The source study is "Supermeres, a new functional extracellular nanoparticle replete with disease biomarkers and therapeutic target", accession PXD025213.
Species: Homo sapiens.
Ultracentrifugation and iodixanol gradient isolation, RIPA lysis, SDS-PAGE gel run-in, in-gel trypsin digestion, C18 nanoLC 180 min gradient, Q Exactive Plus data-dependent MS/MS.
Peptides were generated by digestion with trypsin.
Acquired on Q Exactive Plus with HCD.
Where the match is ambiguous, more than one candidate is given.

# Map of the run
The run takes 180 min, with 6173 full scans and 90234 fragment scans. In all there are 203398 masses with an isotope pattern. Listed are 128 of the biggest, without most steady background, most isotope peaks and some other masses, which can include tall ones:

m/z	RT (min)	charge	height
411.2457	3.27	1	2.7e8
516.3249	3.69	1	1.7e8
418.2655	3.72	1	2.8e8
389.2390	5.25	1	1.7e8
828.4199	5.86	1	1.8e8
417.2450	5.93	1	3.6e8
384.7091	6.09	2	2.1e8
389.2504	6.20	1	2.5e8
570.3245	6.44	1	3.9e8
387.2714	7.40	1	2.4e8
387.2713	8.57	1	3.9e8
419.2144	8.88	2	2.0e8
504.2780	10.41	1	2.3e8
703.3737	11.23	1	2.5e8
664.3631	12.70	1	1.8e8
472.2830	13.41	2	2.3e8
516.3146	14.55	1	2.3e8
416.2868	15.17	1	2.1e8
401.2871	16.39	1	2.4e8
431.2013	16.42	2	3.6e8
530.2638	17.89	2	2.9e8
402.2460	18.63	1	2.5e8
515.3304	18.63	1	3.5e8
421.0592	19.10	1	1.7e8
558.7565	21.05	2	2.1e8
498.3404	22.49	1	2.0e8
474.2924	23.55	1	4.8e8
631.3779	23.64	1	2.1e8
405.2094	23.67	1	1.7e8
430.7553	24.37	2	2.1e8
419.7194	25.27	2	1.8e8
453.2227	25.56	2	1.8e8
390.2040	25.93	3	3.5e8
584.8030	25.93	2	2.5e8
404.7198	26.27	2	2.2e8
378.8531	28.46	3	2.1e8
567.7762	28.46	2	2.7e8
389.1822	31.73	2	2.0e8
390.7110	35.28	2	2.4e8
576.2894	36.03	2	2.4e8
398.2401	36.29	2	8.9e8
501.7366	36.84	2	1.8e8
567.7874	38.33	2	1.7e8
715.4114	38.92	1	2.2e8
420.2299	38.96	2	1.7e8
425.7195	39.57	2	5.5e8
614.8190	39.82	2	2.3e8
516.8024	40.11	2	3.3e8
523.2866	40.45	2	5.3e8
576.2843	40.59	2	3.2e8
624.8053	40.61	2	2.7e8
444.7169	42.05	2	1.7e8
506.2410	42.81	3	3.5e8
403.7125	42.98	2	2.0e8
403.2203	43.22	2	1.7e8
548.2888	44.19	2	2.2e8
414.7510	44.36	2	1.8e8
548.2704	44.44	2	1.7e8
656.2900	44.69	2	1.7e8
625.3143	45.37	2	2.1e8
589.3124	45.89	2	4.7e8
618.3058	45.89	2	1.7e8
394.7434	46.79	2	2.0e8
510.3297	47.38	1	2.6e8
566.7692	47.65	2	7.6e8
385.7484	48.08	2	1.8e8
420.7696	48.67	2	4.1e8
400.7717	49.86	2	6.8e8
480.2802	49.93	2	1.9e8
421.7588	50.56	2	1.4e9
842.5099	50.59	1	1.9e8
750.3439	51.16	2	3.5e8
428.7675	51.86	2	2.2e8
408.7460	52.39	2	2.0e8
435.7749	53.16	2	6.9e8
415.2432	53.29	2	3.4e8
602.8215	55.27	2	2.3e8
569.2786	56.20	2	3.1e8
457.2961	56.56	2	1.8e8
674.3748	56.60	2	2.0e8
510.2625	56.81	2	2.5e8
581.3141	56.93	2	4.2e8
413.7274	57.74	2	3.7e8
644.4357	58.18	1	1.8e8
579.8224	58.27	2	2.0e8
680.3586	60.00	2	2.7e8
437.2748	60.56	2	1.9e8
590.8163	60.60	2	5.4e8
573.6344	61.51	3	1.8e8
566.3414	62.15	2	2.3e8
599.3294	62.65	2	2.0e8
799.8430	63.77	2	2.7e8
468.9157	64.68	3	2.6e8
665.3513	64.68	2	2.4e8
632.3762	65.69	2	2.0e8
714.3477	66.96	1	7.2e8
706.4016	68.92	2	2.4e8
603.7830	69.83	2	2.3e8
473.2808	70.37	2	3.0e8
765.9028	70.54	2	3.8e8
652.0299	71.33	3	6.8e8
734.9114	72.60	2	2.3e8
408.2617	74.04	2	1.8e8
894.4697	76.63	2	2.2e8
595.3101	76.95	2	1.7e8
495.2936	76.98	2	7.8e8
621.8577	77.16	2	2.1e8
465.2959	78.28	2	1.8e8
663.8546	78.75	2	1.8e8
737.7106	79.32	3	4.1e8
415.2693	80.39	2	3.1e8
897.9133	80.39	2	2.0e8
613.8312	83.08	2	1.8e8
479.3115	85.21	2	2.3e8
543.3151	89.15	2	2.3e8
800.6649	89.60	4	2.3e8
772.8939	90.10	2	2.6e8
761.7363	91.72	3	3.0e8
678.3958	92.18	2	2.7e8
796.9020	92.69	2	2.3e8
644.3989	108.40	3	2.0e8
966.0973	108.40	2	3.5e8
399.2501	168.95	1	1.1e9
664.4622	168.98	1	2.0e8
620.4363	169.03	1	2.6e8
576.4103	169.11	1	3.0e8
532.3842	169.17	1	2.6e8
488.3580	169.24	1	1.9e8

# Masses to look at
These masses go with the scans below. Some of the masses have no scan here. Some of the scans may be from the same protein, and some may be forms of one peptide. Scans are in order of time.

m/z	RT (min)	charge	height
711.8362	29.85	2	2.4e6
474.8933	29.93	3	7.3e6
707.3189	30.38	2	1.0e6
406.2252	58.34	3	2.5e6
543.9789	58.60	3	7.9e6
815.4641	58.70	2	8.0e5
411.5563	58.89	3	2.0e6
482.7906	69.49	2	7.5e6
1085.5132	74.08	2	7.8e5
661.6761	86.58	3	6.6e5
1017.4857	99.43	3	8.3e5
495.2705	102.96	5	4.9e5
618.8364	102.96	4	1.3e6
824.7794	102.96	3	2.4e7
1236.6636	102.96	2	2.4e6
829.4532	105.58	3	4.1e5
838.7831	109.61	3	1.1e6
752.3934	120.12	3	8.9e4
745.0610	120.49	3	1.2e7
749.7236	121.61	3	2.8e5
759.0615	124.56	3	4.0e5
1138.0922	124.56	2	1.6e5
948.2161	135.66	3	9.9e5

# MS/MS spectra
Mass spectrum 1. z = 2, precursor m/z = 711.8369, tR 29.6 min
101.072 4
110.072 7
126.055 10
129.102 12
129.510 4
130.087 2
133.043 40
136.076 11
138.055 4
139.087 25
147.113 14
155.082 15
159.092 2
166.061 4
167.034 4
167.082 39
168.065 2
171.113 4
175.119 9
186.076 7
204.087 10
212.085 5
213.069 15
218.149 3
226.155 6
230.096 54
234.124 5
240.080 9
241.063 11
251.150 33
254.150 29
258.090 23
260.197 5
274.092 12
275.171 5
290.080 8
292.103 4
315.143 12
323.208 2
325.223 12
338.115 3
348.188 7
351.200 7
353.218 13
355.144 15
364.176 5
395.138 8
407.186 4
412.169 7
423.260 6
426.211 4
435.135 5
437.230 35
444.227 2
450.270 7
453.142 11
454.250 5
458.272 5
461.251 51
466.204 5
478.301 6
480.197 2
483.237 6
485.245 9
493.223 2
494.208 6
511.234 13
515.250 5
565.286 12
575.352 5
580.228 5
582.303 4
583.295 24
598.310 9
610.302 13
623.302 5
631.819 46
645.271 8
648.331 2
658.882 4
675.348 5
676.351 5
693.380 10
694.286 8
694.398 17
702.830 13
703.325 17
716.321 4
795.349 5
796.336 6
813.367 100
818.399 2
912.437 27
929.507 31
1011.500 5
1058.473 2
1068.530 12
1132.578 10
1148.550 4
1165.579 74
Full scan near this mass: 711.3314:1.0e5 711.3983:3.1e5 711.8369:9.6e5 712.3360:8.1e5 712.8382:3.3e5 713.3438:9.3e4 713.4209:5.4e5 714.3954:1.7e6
Marked peaks: [(813.367, "y7+"), (1165.579, "y11+"), (230.096, "a2+"), (631.819, "y12++"), (133.043, "a1+"), (254.150, "internal-PGV"), (912.437, "y8+"), (583.295, "y11++"), (258.090, "b2+"), (703.325, "parent-NH3++"), (155.082, "internal-PG"), (355.144, "b3+"), (147.113, "y1+"), (353.218, "internal-PGVV"), (511.234, "b5+"), (610.302, "b6+"), (702.830, "parent-H2O++"), (129.102, "y1-H2O+"), (1068.530, "y10+"), (240.080, "b2-H2O+"), (485.245, "y4+"), (645.271, "y5+"), (412.169, "b4+"), (348.188, "y3+"), (450.270, "internal-PPGVV"), (110.072, "immonium H"), (351.200, "internal-PPGV"), (483.237, "a5+"), (796.336, "y7-NH3+"), (1011.500, "y9+"), (580.228, "internal-PAC(+57.02)HN"), (795.349, "y7-H2O+"), (623.302, "y12-NH3++"), (1148.550, "y11-NH3+"), (407.186, "y7++"), (716.321, "y6+"), (582.303, "a6+"), (130.087, "y1-NH3+"), (493.223, "b5-H2O+")]
Potential peptides:
1) C(+57.02)PPGVVPAC(+57.02)HNSK (confidence 99%)
Protein: Fatty acid synthase (FASN, P49327)

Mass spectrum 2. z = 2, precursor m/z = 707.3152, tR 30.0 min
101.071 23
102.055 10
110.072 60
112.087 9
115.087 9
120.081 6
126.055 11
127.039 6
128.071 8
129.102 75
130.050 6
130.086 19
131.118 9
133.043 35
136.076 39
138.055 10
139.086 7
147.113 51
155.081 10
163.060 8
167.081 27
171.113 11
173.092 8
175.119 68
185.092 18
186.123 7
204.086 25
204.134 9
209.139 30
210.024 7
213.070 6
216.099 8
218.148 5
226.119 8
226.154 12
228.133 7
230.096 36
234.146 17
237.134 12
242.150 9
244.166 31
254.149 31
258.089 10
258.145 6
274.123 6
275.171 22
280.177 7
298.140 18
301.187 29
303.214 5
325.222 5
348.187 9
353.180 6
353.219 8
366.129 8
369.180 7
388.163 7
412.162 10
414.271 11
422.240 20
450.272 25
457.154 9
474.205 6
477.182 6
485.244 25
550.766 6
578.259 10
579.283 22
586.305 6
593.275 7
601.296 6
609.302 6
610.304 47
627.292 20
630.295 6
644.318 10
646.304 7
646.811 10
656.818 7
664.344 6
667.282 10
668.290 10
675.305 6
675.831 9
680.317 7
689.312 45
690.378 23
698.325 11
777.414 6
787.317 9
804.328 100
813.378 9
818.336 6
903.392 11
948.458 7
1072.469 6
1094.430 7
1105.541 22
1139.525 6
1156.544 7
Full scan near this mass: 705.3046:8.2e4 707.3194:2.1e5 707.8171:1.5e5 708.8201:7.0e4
Relative to scan 1, the neutral mass is about 9.04 Da lighter. The peaks in common include scan 1's b2+, b4+, b6+, y1+, y3+ and y4+. Shifted by that mass, divided by the ion's charge: that scan's y7+ to 804.328, y8+ to 903.392, y11+ to 1156.544, y12++ to 627.292.
Marked peaks: [(804.328, "y7+"), (129.102, "y1-H2O+"), (110.072, "immonium H"), (147.113, "y1+"), (610.304, "b6+"), (230.096, "a2+"), (133.043, "a1+"), (254.149, "internal-PGV"), (450.272, "internal-PPGVV"), (485.244, "y4+"), (627.292, "y12++"), (130.086, "y1-NH3+"), (234.146, "y2+"), (903.392, "y8+"), (698.325, "parent-H2O++"), (258.089, "b2+"), (412.162, "b4+"), (348.187, "y3+"), (787.317, "y7-NH3+"), (353.219, "internal-PGVV"), (1156.544, "y11+"), (1139.525, "y11-NH3+")]
Potential peptides:
1) C(+57.02)PPGVVPAC(+47.98)HNSK (confidence 85%)
Protein: Fatty acid synthase (FASN, P49327)

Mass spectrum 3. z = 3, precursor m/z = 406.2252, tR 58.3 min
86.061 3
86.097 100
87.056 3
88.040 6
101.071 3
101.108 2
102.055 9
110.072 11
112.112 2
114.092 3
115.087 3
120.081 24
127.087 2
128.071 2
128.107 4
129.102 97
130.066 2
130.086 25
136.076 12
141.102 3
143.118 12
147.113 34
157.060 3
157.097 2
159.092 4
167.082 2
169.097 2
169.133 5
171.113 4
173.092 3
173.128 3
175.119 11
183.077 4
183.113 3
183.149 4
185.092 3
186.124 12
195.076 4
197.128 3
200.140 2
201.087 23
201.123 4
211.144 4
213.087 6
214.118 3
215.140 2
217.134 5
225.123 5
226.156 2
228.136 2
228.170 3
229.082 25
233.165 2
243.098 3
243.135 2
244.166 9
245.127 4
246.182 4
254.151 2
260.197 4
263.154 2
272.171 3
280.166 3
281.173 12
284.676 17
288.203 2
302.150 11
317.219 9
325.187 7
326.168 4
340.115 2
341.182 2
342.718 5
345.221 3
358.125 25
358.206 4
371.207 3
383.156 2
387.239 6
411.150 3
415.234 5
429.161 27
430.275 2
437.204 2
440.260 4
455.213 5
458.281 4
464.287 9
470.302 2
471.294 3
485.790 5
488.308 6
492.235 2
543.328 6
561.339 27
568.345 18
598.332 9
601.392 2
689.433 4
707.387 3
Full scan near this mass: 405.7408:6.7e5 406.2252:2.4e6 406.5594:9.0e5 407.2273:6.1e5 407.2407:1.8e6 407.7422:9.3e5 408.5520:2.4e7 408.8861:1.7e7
Marked peaks: [(86.097, "immonium L/I"), (129.102, "y1-H2O+"), (147.113, "y1+"), (429.161, "b4+"), (561.339, "y5+"), (358.125, "b3+"), (229.082, "b2+"), (130.086, "y1-NH3+"), (120.081, "immonium F"), (201.087, "a2+"), (281.173, "y5++"), (143.118, "internal-AV-CO"), (302.150, "internal-PFG"), (102.055, "immonium E"), (464.287, "y4+"), (317.219, "y3+"), (88.040, "immonium D"), (217.134, "internal-PF-CO"), (415.234, "internal-PFGL"), (485.790, "y9-H2O++"), (245.127, "internal-PF"), (171.113, "internal-AV"), (260.197, "y2+"), (689.433, "y6+"), (228.170, "internal-VK"), (411.150, "b4-H2O+"), (345.221, "y6++"), (86.061, "a1+"), (430.275, "y8++"), (226.156, "internal-KP"), (101.108, "immonium K"), (340.115, "b3-H2O+")]
Potential peptides:
1) (+26.02)-SDEAVKPFGLK (confidence 85%)
Protein: Fatty acid synthase (FASN, P49327)

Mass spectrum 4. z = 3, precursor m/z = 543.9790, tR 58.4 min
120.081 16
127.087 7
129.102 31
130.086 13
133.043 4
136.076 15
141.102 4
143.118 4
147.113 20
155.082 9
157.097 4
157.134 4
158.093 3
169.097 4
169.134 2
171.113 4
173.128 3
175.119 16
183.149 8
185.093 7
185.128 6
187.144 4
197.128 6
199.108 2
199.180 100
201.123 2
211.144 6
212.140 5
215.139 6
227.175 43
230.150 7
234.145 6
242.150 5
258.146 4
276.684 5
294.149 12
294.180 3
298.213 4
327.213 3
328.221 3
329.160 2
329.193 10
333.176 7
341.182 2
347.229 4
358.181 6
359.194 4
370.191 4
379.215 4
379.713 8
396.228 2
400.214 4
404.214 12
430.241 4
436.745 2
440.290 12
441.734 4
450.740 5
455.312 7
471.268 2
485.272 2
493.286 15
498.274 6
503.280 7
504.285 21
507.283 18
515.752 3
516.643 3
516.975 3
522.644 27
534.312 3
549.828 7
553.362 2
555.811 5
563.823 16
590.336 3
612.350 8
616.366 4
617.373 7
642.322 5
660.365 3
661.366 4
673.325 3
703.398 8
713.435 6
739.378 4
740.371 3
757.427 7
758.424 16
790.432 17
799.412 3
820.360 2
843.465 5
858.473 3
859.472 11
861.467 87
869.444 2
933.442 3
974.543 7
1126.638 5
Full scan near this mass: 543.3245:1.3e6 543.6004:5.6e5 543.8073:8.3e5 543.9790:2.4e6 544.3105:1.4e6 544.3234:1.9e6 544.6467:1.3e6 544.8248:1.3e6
Marked peaks: [(129.102, "y1-H2O+"), (522.644, "parent-CH4SO+++"), (504.285, "y4+"), (147.113, "y1+"), (507.283, "b9++"), (563.823, "b10++"), (130.086, "y1-NH3+"), (294.149, "y2+"), (440.290, "y4-CH4SO+"), (612.350, "b11++"), (455.312, "b4+"), (230.150, "y2-CH4SO+"), (617.373, "y5+"), (498.274, "b9-H2O++"), (713.435, "y6-NH3+"), (276.684, "b5++"), (450.740, "b8++"), (1126.638, "b10+"), (441.734, "b8-H2O++"), (133.043, "immonium C(cam)"), (400.214, "b7++"), (799.412, "b7+"), (327.213, "b3+")]
Potential peptides:
1) RGLKPSC(+57.02)TIIPLM(+15.99)K (confidence 99%)
Protein: Fatty acid synthase (FASN, P49327)

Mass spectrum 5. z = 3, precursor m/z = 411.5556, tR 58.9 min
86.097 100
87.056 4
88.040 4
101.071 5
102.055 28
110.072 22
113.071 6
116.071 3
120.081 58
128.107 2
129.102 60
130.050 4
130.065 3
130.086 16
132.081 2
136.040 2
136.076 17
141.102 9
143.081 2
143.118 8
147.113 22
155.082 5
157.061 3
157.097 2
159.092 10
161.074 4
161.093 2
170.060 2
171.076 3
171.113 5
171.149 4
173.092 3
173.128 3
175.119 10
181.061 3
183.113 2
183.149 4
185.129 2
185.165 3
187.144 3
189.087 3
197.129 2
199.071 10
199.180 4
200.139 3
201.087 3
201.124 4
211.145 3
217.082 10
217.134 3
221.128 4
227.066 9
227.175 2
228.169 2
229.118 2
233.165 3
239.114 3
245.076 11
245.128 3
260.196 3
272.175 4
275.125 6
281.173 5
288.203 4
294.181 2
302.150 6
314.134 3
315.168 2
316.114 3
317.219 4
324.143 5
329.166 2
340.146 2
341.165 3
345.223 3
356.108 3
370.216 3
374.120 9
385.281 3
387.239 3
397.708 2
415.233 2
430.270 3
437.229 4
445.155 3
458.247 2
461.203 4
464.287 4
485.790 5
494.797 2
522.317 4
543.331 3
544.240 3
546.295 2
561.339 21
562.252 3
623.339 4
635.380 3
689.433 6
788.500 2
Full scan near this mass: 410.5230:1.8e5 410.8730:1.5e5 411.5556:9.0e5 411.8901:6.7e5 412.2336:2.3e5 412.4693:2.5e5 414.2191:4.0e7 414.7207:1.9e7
Against scan 3, the neutral mass is about 15.99 Da heavier. Shared peaks include scan 3's y2+, y3+, y4+, y5+, y5++, y6+, y6++ and y8++. Moved by the same mass: that scan's b2+ to 245.076, b3+ to 374.120, b4+ to 445.155.
Marked peaks: [(86.097, "immonium L/I"), (129.102, "y1-H2O+"), (120.081, "immonium F"), (102.055, "a1+"), (147.113, "y1+"), (561.339, "y5+"), (130.086, "y1-NH3+"), (245.076, "b2+"), (217.082, "a2+"), (374.120, "b3+"), (227.066, "b2-H2O+"), (143.118, "internal-AV-CO"), (302.150, "internal-PFG"), (689.433, "y6+"), (281.173, "y5++"), (171.113, "internal-AV"), (485.790, "y9-H2O++"), (317.219, "y3+"), (130.050, "b1+"), (464.287, "y4+"), (88.040, "immonium D"), (217.134, "internal-PF-CO"), (201.087, "internal-EA"), (345.223, "y6++"), (445.155, "b4+"), (245.128, "internal-PF"), (316.114, "internal-DEA"), (356.108, "b3-H2O+"), (173.092, "internal-EA-CO"), (260.196, "y2+"), (430.270, "y8++"), (415.233, "internal-PFGL"), (788.500, "y7+"), (494.797, "y9++"), (228.169, "internal-VK")]
Potential peptides:
1) (+42.01)-SDEAVKPFGLK (confidence 85%)
Protein: Fatty acid synthase (FASN, P49327)

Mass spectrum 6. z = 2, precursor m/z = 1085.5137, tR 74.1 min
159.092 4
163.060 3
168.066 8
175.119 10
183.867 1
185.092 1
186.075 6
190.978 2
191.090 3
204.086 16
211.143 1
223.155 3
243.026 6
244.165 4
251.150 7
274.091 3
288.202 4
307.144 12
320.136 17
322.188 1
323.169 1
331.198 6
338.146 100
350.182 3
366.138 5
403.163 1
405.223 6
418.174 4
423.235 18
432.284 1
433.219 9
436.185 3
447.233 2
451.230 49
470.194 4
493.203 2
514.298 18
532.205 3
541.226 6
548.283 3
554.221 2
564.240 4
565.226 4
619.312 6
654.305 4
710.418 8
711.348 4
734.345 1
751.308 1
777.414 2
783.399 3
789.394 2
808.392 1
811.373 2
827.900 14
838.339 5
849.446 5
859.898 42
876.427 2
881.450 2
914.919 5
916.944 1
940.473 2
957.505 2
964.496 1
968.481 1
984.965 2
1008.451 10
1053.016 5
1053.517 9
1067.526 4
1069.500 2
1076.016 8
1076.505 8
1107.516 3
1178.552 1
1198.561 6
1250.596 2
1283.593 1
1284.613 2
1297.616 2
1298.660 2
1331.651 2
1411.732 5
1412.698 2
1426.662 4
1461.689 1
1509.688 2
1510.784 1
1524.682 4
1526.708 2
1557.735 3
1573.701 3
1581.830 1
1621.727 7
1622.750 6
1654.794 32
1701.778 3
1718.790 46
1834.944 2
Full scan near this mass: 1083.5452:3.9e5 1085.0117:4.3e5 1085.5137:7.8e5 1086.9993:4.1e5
Marked peaks: [(338.146, "b3+"), (451.230, "b4+"), (1718.790, "y16+"), (859.898, "y16++"), (1654.794, "y16-CH4SO+"), (423.235, "a4+"), (320.136, "b3-H2O+"), (827.900, "y16-CH4SO++"), (307.144, "y2+"), (1008.451, "y8+"), (433.219, "b4-H2O+"), (1053.517, "parent-CH4SO++ isotope"), (1076.505, "parent-NH3++"), (1621.727, "y15+"), (251.150, "internal-HL"), (838.339, "y6+"), (1053.016, "parent-CH4SO++"), (1524.682, "y14+"), (418.174, "y3-H2O+"), (565.226, "y4+"), (159.092, "immonium W"), (548.283, "b5+"), (436.185, "y3+"), (532.205, "internal-SWEE"), (1107.516, "y9+"), (223.155, "internal-HL-CO"), (1557.735, "y15-CH4SO+"), (811.373, "y15++"), (984.965, "y18++"), (403.163, "internal-SWE"), (211.143, "internal-LP"), (751.308, "y5+"), (323.169, "internal-PPGA"), (1178.552, "y10+"), (322.188, "internal-AHL")]
Potential peptides:
1) EAHLPPGAM(+15.99)AAVGLSWEEC(+57.02)K selected as M+1 (confidence 99%)
Protein: Fatty acid synthase (FASN, P49327)

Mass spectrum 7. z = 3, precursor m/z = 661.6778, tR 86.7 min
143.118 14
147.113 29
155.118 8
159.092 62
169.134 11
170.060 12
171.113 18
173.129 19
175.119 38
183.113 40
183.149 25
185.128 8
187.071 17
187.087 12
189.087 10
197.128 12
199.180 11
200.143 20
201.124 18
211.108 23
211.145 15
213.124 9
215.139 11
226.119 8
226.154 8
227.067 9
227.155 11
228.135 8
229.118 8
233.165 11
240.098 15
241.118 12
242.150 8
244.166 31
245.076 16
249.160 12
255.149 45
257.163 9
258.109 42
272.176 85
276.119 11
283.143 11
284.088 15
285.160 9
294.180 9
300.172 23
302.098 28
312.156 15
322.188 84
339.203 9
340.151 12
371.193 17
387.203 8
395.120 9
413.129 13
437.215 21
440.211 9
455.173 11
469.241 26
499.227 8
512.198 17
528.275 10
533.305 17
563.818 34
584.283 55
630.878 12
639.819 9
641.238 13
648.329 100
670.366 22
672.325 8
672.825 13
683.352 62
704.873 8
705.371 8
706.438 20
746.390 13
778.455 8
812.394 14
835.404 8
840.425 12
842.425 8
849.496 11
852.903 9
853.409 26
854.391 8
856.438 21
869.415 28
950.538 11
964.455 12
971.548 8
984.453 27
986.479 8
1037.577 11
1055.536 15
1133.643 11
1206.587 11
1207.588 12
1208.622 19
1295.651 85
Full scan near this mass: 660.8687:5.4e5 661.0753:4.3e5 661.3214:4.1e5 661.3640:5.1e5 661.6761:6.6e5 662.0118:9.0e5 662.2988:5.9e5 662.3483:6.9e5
Marked peaks: [(648.329, "y11++"), (272.176, "a2+"), (1295.651, "y11+"), (159.092, "immonium W"), (258.109, "internal-STS-H2O"), (175.119, "y1+"), (300.172, "b2+"), (670.366, "y6+"), (856.438, "y7+"), (533.305, "y5+"), (312.156, "internal-PE(+14.02)A"), (1055.536, "y9+"), (276.119, "internal-STS"), (528.275, "y9++"), (639.819, "y11-NH3++"), (440.211, "internal-PE(+14.02)AQ"), (705.371, "y12++ isotope"), (704.873, "y12++"), (842.425, "y15++"), (387.203, "b3+")]
Potential peptides:
1) WLSTSIPE(+14.02)AQWHSSLAR (confidence 90%)
Protein: Fatty acid synthase (FASN, P49327)

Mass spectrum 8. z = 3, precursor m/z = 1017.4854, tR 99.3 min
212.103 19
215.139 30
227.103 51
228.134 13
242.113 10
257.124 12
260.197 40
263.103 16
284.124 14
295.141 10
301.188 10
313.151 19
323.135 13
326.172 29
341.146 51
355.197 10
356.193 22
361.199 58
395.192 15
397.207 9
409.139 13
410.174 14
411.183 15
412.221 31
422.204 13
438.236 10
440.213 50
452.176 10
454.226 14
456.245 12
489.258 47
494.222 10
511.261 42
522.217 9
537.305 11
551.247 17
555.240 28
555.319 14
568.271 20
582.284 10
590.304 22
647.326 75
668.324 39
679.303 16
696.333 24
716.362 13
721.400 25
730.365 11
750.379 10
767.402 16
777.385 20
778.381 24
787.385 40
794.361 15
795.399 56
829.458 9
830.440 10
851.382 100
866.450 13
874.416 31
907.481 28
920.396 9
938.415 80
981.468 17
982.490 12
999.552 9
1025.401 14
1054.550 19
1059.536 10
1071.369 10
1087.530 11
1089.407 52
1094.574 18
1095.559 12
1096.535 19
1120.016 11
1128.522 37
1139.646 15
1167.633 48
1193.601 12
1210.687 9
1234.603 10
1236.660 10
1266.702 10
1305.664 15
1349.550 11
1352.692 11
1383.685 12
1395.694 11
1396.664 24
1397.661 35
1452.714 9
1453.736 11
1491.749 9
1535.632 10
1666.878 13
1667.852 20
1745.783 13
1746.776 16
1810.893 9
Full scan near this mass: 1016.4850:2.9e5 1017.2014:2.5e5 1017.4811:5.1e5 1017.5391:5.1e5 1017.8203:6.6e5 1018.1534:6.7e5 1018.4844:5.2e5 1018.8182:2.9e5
Marked peaks: [(851.382, "y7+"), (938.415, "y8+"), (647.326, "y5+"), (361.199, "y2+"), (795.399, "b8+"), (1089.407, "y9+"), (227.103, "internal-PE"), (341.146, "b4+"), (440.213, "b5+"), (489.258, "y3+"), (511.261, "internal-PAGER"), (787.385, "y7-CH4SO+"), (1128.522, "y19++"), (412.221, "a5+"), (874.416, "y8-CH4SO+"), (326.172, "internal-PEV"), (778.381, "b8-NH3+"), (696.333, "b7+"), (590.304, "y4+"), (356.193, "internal-VQQ"), (568.271, "b6+"), (777.385, "b8-H2O+"), (313.151, "a4+"), (212.103, "b3+"), (551.247, "b6-NH3+"), (1746.776, "y14+ isotope"), (679.303, "b7-NH3+"), (767.402, "a8+"), (794.361, "y6+"), (1305.664, "b13+"), (284.124, "internal-GPE"), (454.226, "internal-PEVQ"), (422.204, "b5-H2O+"), (1745.783, "y14+"), (323.135, "b4-H2O+"), (409.139, "internal-IC(+47.98)SG"), (228.134, "internal-VQ"), (257.124, "internal-QQ"), (730.365, "y6-CH4SO+"), (1349.550, "y11+"), (1535.632, "y12+"), (920.396, "y8-H2O+")]
Potential peptides:
1) GGPEVQQVPAGERPLWFIC(+47.98)SGM(+15.99)GTQWR (confidence 90%)
Protein: Fatty acid synthase (FASN, P49327)

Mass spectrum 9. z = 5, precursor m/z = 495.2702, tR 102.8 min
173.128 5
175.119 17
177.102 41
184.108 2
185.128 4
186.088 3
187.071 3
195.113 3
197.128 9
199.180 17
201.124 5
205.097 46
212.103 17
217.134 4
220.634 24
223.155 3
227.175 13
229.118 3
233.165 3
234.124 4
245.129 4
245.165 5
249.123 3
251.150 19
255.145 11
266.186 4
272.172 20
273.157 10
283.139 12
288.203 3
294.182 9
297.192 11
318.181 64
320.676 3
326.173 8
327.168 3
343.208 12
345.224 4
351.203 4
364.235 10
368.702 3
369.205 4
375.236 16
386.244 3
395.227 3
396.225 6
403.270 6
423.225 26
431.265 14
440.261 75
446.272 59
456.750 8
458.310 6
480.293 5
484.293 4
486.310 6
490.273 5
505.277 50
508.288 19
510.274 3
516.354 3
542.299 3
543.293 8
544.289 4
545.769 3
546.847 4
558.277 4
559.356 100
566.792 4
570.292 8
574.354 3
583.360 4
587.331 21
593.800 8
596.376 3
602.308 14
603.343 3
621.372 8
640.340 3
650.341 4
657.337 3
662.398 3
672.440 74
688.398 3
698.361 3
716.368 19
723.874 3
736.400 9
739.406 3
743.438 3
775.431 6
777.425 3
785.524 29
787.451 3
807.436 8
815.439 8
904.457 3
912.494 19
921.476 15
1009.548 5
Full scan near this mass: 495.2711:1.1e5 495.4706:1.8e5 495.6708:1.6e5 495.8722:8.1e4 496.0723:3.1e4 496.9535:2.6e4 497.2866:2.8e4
Marked peaks: [(440.261, "y4+"), (505.277, "y9++"), (423.225, "internal-PPVE"), (220.634, "y4++"), (587.331, "y5+"), (272.172, "y2+"), (716.368, "y6+"), (508.288, "b5+"), (251.150, "b2+"), (912.494, "y8+"), (175.119, "y1+"), (921.476, "b9+"), (602.308, "b12++"), (283.139, "internal-ANP"), (343.208, "y3+"), (255.145, "y2-NH3+"), (364.235, "b3+"), (736.400, "b7+"), (294.182, "internal-PPV"), (326.173, "internal-PVE"), (593.800, "b12-NH3++"), (815.439, "y7+"), (621.372, "b6+"), (456.750, "y8++"), (543.293, "internal-PNALF"), (570.292, "y10-NH3++"), (807.436, "b8+"), (396.225, "internal-PNAL"), (490.273, "b5-H2O+"), (1009.548, "y9+"), (480.293, "a5+"), (566.792, "b11++"), (217.134, "b4-H2O++"), (558.277, "b11-NH3++"), (650.341, "b13-NH3++"), (640.340, "internal-PNALFP"), (723.874, "b14-NH3++"), (223.155, "a2+"), (904.457, "b9-NH3+"), (698.361, "y6-H2O+"), (368.702, "b7++")]
Potential peptides:
1) LHLSGIDANPNALFPPVEFPAPR (confidence 99%)
Protein: Fatty acid synthase (FASN, P49327)

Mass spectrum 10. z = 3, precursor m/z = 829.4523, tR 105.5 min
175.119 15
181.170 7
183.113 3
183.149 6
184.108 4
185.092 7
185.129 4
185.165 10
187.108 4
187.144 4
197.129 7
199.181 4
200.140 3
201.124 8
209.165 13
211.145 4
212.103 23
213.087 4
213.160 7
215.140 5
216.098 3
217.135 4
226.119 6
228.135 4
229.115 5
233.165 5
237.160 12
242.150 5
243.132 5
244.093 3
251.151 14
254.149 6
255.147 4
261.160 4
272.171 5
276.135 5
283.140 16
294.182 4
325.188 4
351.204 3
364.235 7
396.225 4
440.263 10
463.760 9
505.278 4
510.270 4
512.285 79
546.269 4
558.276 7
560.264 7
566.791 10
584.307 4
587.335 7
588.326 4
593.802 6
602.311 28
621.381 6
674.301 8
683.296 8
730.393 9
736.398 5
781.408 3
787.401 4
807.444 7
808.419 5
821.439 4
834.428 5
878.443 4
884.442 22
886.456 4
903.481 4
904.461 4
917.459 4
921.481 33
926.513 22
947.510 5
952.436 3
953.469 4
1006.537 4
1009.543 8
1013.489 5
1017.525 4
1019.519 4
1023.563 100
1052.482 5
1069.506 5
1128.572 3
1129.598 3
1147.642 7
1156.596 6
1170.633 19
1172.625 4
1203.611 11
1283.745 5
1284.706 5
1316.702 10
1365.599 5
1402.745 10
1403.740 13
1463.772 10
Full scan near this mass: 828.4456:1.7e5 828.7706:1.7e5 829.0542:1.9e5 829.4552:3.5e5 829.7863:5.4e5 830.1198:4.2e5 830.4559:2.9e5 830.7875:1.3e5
Compared with scan 9, the neutral mass is about 14.02 Da heavier. Recurring here: scan 9's b8+, b9+, b11++, b12++, y1+, y2+, y4+ and y5+. Moved by the same mass, divided by the ion's charge: that scan's y6+ to 730.393, y8+ to 926.513, y8++ to 463.760, y9+ to 1023.563, y9++ to 512.285.
Marked peaks: [(1023.563, "y9+"), (512.285, "y9++"), (921.481, "b9+"), (602.311, "b12++"), (212.103, "internal-NP"), (926.513, "y8+"), (1170.633, "y10+"), (283.140, "internal-ANP"), (175.119, "y1+"), (251.151, "b2+"), (1203.611, "b12+"), (1463.772, "b14+"), (566.791, "b11++"), (1316.702, "b13+"), (440.263, "y4+"), (730.393, "y6+"), (463.760, "y8++"), (201.124, "internal-LS"), (1009.543, "y19-H2O++"), (807.444, "b8+"), (587.335, "y5+"), (558.276, "b11-NH3++"), (364.235, "b3+"), (197.129, "internal-PV"), (621.381, "b6+"), (593.802, "b12-NH3++"), (1156.596, "b22++"), (243.132, "internal-VE(+14.02)"), (272.171, "y2+"), (233.165, "internal-LF-CO"), (736.398, "b7+"), (215.140, "internal-VE(+14.02)-CO"), (185.129, "internal-AL"), (396.225, "internal-PNAL"), (1006.537, "y9-NH3+"), (904.461, "b9-NH3+"), (903.481, "b9-H2O+"), (261.160, "internal-LF"), (184.108, "internal-NP-CO"), (217.135, "b4-H2O++"), (584.307, "internal-PPVE(+14.02)F"), (294.182, "internal-PPV"), (255.147, "y2-NH3+"), (183.113, "internal-LS-H2O")]
Potential peptides:
1) LHLSGIDANPNALFPPVE(+14.02)FPAPR (confidence 90%)
Protein: Fatty acid synthase (FASN, P49327)

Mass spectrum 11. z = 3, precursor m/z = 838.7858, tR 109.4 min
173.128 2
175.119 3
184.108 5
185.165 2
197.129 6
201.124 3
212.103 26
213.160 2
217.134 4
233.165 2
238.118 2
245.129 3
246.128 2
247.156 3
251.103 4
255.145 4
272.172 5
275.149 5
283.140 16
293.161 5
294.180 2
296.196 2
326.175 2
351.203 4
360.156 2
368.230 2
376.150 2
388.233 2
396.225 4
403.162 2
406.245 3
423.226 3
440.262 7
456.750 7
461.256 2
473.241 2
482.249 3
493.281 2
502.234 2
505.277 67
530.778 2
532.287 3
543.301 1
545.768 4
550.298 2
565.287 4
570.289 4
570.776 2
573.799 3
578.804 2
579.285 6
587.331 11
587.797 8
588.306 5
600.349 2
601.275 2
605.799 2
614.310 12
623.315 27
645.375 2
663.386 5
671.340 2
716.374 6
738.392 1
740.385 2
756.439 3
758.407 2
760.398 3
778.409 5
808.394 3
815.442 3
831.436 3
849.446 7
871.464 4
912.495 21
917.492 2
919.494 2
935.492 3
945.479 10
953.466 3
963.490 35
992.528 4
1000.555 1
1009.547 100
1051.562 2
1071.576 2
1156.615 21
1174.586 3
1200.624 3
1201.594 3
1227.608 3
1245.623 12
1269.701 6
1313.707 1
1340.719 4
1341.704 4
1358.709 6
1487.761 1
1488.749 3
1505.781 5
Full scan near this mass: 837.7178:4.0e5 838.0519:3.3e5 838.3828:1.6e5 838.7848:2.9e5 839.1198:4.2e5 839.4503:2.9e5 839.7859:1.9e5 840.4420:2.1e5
Relative to scan 9, this peptide measures about 42.02 Da heavier. Recurring here: that scan's y4+, y5+, y6+, y7+, y8+, y8++, y9+ and y9++. Shifted by that mass: that scan's b3+ to 406.245, b5+ to 550.298, b6+ to 663.386, b7+ to 778.409, b8+ to 849.446.
Marked peaks: [(1009.547, "y9+"), (505.277, "y9++"), (963.490, "b9+"), (623.315, "b12++"), (212.103, "internal-NP"), (1156.615, "y10+"), (912.495, "y8+"), (283.140, "internal-ANP"), (614.310, "b12-H2O++"), (1245.623, "b12+"), (587.331, "y5+"), (945.479, "b9-H2O+"), (587.797, "b11++"), (456.750, "y8++"), (440.262, "y4+"), (849.446, "b8+"), (1358.709, "b13+"), (579.285, "b11-NH3++"), (716.374, "y6+"), (197.129, "internal-PV"), (1269.701, "y11+"), (272.172, "y2+"), (275.149, "b2-H2O+"), (184.108, "internal-NP-CO"), (293.161, "b2+"), (1505.781, "b14+"), (778.409, "b7+"), (663.386, "b6+"), (570.289, "internal-PPVEF"), (255.145, "y2-NH3+"), (217.134, "internal-FP-CO"), (992.528, "y9-NH3+"), (396.225, "internal-PNAL"), (175.119, "y1+"), (423.226, "internal-PPVE"), (1227.608, "b12-H2O+"), (935.492, "a9+"), (760.398, "b7-H2O+"), (482.249, "b9++"), (815.442, "y7+"), (406.245, "b3+"), (532.287, "b5-H2O+"), (831.436, "b8-H2O+"), (245.129, "internal-FP"), (201.124, "internal-LS"), (1488.749, "b14-NH3+"), (1174.586, "b11+"), (388.233, "b3-H2O+"), (530.778, "b10++"), (550.298, "b5+"), (671.340, "b13-NH3++"), (645.375, "b6-H2O+"), (493.281, "b4+"), (294.180, "internal-PPV"), (173.128, "internal-LS-CO"), (473.241, "b9-H2O++"), (1487.761, "b14-H2O+")]
Potential peptides:
1) (+42.01)-LHLSGIDANPNALFPPVEFPAPR (confidence 80%)
Protein: Fatty acid synthase (FASN, P49327), if the peptide is right

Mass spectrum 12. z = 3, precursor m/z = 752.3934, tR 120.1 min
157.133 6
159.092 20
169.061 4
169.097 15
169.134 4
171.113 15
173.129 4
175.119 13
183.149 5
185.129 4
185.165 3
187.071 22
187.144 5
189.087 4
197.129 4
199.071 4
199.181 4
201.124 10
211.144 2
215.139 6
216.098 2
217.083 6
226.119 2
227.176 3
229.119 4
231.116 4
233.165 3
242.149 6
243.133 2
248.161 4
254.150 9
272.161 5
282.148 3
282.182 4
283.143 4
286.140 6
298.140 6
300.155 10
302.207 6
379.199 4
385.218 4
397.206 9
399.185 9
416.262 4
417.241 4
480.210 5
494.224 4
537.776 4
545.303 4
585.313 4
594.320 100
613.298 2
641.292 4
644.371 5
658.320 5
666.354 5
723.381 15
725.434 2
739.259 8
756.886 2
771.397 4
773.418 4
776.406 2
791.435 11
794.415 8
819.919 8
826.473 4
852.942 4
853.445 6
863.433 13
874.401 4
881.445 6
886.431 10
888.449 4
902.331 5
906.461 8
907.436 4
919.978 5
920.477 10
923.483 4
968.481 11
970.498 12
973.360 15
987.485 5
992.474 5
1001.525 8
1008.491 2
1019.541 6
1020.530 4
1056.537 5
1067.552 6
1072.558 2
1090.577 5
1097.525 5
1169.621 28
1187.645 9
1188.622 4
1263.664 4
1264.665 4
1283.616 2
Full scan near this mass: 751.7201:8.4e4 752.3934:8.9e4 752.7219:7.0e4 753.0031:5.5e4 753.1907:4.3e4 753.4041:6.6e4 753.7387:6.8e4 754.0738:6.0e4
Marked peaks: none
Potential peptides: unassigned

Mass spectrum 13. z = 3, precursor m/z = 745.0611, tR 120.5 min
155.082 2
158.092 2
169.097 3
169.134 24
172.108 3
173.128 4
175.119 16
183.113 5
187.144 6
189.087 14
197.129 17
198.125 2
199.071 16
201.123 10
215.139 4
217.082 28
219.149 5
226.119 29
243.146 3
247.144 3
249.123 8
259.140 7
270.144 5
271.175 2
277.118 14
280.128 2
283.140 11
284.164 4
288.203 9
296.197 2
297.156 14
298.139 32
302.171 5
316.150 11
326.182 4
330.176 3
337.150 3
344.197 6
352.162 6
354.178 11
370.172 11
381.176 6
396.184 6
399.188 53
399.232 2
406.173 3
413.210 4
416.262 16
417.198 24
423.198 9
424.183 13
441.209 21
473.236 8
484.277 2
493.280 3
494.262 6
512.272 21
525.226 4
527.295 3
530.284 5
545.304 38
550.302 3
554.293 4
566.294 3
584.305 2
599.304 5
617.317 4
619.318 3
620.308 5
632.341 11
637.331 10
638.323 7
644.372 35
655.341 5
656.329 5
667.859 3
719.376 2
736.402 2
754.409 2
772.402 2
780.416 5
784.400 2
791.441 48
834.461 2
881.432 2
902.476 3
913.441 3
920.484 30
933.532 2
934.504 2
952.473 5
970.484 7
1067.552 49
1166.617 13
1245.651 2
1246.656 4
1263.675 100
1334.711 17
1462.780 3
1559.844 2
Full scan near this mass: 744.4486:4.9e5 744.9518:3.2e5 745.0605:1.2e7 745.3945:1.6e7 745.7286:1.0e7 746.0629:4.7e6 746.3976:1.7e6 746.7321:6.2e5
Marked peaks: [(1263.675, "y10+"), (399.188, "b4-H2O+"), (791.441, "y6+"), (545.304, "y4+"), (644.372, "y5+"), (298.139, "b3-H2O+"), (920.484, "y7+"), (226.119, "internal-PQ"), (217.082, "b2+"), (169.134, "internal-PV-CO"), (417.198, "b4+"), (512.272, "b5-H2O+"), (1334.711, "y11+"), (197.129, "internal-PV"), (175.119, "y1+"), (199.071, "b2-H2O+"), (416.262, "y3+"), (297.156, "internal-PQA"), (189.087, "a2+"), (277.118, "internal-FE"), (316.150, "b3+"), (632.341, "y10++"), (354.178, "internal-GPQA"), (283.140, "internal-GPQ"), (370.172, "internal-SGPQ"), (201.123, "internal-TV"), (288.203, "y2+"), (249.123, "internal-FE-CO"), (473.236, "internal-PVFE"), (970.484, "b10+"), (187.144, "internal-TI-CO"), (344.197, "internal-PVF"), (183.113, "internal-TV-H2O"), (620.308, "internal-PVFEF"), (219.149, "internal-VF-CO"), (530.284, "b5+"), (599.304, "b6-H2O+"), (302.171, "internal-TVT"), (952.473, "b10-H2O+"), (780.416, "y13++"), (656.329, "b7-H2O+"), (617.317, "b6+"), (1246.656, "y10-NH3+"), (215.139, "internal-TI"), (173.128, "internal-TV-CO"), (902.476, "y7-H2O+"), (1462.780, "y12+"), (493.280, "internal-PQAPV"), (169.097, "internal-AP"), (247.144, "internal-VF"), (667.859, "y11++"), (527.295, "y4-H2O+"), (155.082, "internal-GP"), (271.175, "y2-NH3+"), (399.232, "y3-NH3+"), (719.376, "internal-PVFEFV"), (881.432, "b9-H2O+"), (198.125, "internal-PQ-CO"), (158.092, "y1-NH3+")]
Potential peptides:
1) DTVTISGPQAPVFEFVEQLR (confidence 99%)
Protein: Fatty acid synthase (FASN, P49327)

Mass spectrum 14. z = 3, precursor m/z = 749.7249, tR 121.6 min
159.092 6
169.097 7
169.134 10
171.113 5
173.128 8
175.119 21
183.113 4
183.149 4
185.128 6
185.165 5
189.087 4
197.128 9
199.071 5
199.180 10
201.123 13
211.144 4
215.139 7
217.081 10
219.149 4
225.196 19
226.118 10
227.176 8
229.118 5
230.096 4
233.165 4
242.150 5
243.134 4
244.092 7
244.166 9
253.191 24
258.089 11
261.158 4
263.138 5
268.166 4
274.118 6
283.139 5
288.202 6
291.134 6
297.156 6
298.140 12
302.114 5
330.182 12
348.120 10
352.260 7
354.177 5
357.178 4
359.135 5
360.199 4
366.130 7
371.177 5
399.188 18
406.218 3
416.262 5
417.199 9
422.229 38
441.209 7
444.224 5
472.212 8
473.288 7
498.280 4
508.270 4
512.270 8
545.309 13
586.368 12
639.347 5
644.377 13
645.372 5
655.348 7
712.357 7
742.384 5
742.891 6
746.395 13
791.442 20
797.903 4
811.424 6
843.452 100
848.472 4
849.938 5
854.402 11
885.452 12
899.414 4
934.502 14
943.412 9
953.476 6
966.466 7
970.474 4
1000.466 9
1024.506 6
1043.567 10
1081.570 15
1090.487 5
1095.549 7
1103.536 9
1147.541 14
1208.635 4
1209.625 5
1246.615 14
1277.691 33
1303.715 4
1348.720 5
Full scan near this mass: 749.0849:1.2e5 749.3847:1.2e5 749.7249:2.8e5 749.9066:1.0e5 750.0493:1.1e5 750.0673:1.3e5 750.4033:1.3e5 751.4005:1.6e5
Compared with scan 13, this peptide measures about 13.99 Da heavier. Recurring here: that scan's b4+, b10+, y1+, y2+, y3+, y4+, y5+ and y6+. Shifted by that mass, divided by the ion's charge: scan 13's y10+ to 1277.691, y10++ to 639.347, y11+ to 1348.720.
Marked peaks: [(1277.691, "y10+"), (175.119, "y1+"), (791.442, "y6+"), (399.188, "b4-H2O+"), (1081.570, "y8+"), (934.502, "y7+"), (545.309, "y4+"), (644.377, "y5+"), (298.140, "b3-H2O+"), (217.081, "b2+"), (417.199, "b4+"), (512.270, "b5-H2O+"), (297.156, "internal-PQA"), (288.202, "y2+"), (639.347, "y10++"), (354.177, "internal-GPQA"), (1348.720, "y11+"), (283.139, "internal-GPQ"), (199.071, "b2-H2O+"), (416.262, "y3+"), (268.166, "internal-APV"), (189.087, "a2+"), (970.474, "b10+"), (357.178, "internal-VEQ")]
Potential peptides:
1) DTVTISGPQAPVFE(+14.02)FVEQLR (confidence 90%)
Protein: Fatty acid synthase (FASN, P49327)

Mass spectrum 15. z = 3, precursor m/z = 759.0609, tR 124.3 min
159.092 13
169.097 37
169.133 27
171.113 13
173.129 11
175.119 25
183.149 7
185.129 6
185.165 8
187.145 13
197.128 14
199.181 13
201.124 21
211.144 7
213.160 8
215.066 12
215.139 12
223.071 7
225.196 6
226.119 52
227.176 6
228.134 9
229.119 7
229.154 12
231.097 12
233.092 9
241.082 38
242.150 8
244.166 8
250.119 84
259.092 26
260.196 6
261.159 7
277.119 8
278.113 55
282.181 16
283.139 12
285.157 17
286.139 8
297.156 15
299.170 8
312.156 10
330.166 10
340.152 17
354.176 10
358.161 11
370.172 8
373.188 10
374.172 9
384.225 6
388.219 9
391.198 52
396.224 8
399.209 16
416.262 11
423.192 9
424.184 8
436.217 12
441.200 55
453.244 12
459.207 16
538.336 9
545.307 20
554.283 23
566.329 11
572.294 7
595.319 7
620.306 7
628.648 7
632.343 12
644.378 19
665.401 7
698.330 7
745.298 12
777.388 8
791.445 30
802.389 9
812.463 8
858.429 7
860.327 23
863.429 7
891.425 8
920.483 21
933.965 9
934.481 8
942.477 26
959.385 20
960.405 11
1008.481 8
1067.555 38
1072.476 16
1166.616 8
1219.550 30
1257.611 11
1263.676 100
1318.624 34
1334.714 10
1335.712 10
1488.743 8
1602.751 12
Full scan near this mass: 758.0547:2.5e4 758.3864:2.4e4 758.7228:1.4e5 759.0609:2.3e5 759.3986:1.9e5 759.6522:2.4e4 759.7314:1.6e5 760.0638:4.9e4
Compared with scan 13, this peptide measures about 42.00 Da heavier. The peaks in common include that scan's y3+, y4+, y5+, y6+, y7+, y10+, y10++ and y11+. Moved by the same mass: scan 13's b4+ to 459.207, b5+ to 572.294.
Marked peaks: [(1263.676, "y10+"), (441.200, "b4-H2O+"), (1067.555, "y8+"), (241.082, "b2-H2O+"), (791.445, "y6+"), (259.092, "b2+"), (175.119, "y1+"), (554.283, "b5-H2O+"), (920.483, "y7+"), (545.307, "y4+"), (644.378, "y5+"), (340.152, "b3-H2O+"), (459.207, "b4+"), (297.156, "internal-PQA"), (632.343, "y10++"), (283.139, "internal-GPQ"), (231.097, "a2+"), (416.262, "y3+"), (358.161, "b3+"), (1335.712, "y11+ isotope"), (354.176, "internal-GPQA"), (1334.714, "y11+"), (330.166, "a3+"), (396.224, "y6++"), (1166.616, "y9+"), (370.172, "internal-SGPQ"), (698.330, "b7-H2O+"), (572.294, "b5+"), (620.306, "internal-PVFEF")]
Potential peptides:
1) (+42.01)-DTVTISGPQAPVFEFVEQLR (confidence 90%)
Protein: Fatty acid synthase (FASN, P49327)

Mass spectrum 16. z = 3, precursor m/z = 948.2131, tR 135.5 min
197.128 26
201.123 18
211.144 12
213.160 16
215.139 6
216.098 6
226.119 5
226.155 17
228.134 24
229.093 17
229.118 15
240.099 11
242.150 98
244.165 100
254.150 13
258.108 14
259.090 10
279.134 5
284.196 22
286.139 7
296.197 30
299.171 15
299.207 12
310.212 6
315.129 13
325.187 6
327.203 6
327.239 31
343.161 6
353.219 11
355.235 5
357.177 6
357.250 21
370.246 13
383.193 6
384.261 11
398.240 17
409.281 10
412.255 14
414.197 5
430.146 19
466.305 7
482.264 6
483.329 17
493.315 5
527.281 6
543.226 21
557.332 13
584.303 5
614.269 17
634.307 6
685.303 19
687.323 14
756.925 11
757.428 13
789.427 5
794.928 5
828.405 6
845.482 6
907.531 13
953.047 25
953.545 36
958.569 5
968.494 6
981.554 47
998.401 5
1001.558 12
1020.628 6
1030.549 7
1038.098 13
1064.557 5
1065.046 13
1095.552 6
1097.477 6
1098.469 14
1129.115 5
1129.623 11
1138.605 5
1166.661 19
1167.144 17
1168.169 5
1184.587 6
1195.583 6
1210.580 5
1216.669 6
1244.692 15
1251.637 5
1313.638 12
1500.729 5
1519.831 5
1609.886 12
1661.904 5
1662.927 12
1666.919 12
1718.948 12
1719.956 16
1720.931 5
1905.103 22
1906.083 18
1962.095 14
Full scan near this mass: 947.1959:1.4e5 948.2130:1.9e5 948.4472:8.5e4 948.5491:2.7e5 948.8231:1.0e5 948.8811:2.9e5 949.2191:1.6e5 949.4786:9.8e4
Marked peaks: [(244.165, "y2+"), (242.150, "b3+"), (981.554, "y17++"), (327.239, "a4+"), (296.197, "internal-PVV"), (228.134, "internal-GLG"), (284.196, "internal-LGL"), (357.250, "y3+"), (1166.661, "y20++"), (226.155, "y2-H2O+"), (1244.692, "y22++"), (1962.095, "y17+"), (412.255, "b5+"), (907.531, "y8+"), (1038.098, "y18++"), (1666.919, "y14+"), (384.261, "a5+"), (409.281, "internal-LPVV"), (286.139, "internal-GVE"), (310.212, "internal-LPV"), (357.177, "internal-VEQ"), (327.203, "internal-GLGV"), (1020.628, "y9+"), (1519.831, "y13+"), (355.235, "b4+"), (414.197, "internal-GVEQ"), (493.315, "b6-H2O+")]
Potential peptides:
1) ALGLGVEQLPVVFE(+57.02)DVVLHQATILPK (confidence 20%)
2) ALGLGVEQLPVVFED(+57.02)VVLHQATILPK (confidence 20%)
The site of the modification is ambiguous.
Protein: Fatty acid synthase (FASN, P49327), if the peptide is right

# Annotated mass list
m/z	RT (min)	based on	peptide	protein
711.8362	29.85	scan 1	C(+57.02)PPGVVPAC(+57.02)HNSK	FASN
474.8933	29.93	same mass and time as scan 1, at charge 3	C(+57.02)PPGVVPAC(+57.02)HNSK	FASN
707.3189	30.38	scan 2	C(+57.02)PPGVVPAC(+47.98)HNSK	FASN
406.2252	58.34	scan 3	(+26.02)-SDEAVKPFGLK	FASN
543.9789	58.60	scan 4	RGLKPSC(+57.02)TIIPLM(+15.99)K	FASN
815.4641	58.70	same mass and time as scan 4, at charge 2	RGLKPSC(+57.02)TIIPLM(+15.99)K	FASN
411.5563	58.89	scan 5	(+42.01)-SDEAVKPFGLK	FASN
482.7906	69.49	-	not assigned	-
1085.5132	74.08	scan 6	EAHLPPGAM(+15.99)AAVGLSWEEC(+57.02)K selected as M+1	FASN
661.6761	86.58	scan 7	WLSTSIPE(+14.02)AQWHSSLAR	FASN
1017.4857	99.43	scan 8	GGPEVQQVPAGERPLWFIC(+47.98)SGM(+15.99)GTQWR	FASN
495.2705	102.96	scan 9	LHLSGIDANPNALFPPVEFPAPR	FASN
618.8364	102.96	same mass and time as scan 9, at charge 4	LHLSGIDANPNALFPPVEFPAPR	FASN
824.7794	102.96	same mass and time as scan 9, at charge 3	LHLSGIDANPNALFPPVEFPAPR	FASN
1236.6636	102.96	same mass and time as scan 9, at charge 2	LHLSGIDANPNALFPPVEFPAPR	FASN
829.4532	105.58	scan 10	LHLSGIDANPNALFPPVE(+14.02)FPAPR	FASN
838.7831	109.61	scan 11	(+42.01)-LHLSGIDANPNALFPPVEFPAPR (uncertain)	FASN, if the peptide is right
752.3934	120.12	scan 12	not assigned	-
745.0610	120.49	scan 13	DTVTISGPQAPVFEFVEQLR	FASN
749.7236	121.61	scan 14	DTVTISGPQAPVFE(+14.02)FVEQLR	FASN
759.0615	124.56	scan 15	(+42.01)-DTVTISGPQAPVFEFVEQLR	FASN
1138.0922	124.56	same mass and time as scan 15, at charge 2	(+42.01)-DTVTISGPQAPVFEFVEQLR	FASN
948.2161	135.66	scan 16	ALGLGVEQLPVVFE(+57.02)DVVLHQATILPK (only a guess)	FASN, if the peptide is right

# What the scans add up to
- Scans 1, 2, 3, 4, 5, 6, 7, 8, 9, 10, 13, 14 and 15: 8 peptides of Fatty acid synthase (FASN, P49327). These scans cover residues 478-504, 523-533, 612-631, 634-666, 712-728, 773-786 and 803-825 of its 2511 residues. Scans 11 and 16 may belong here too.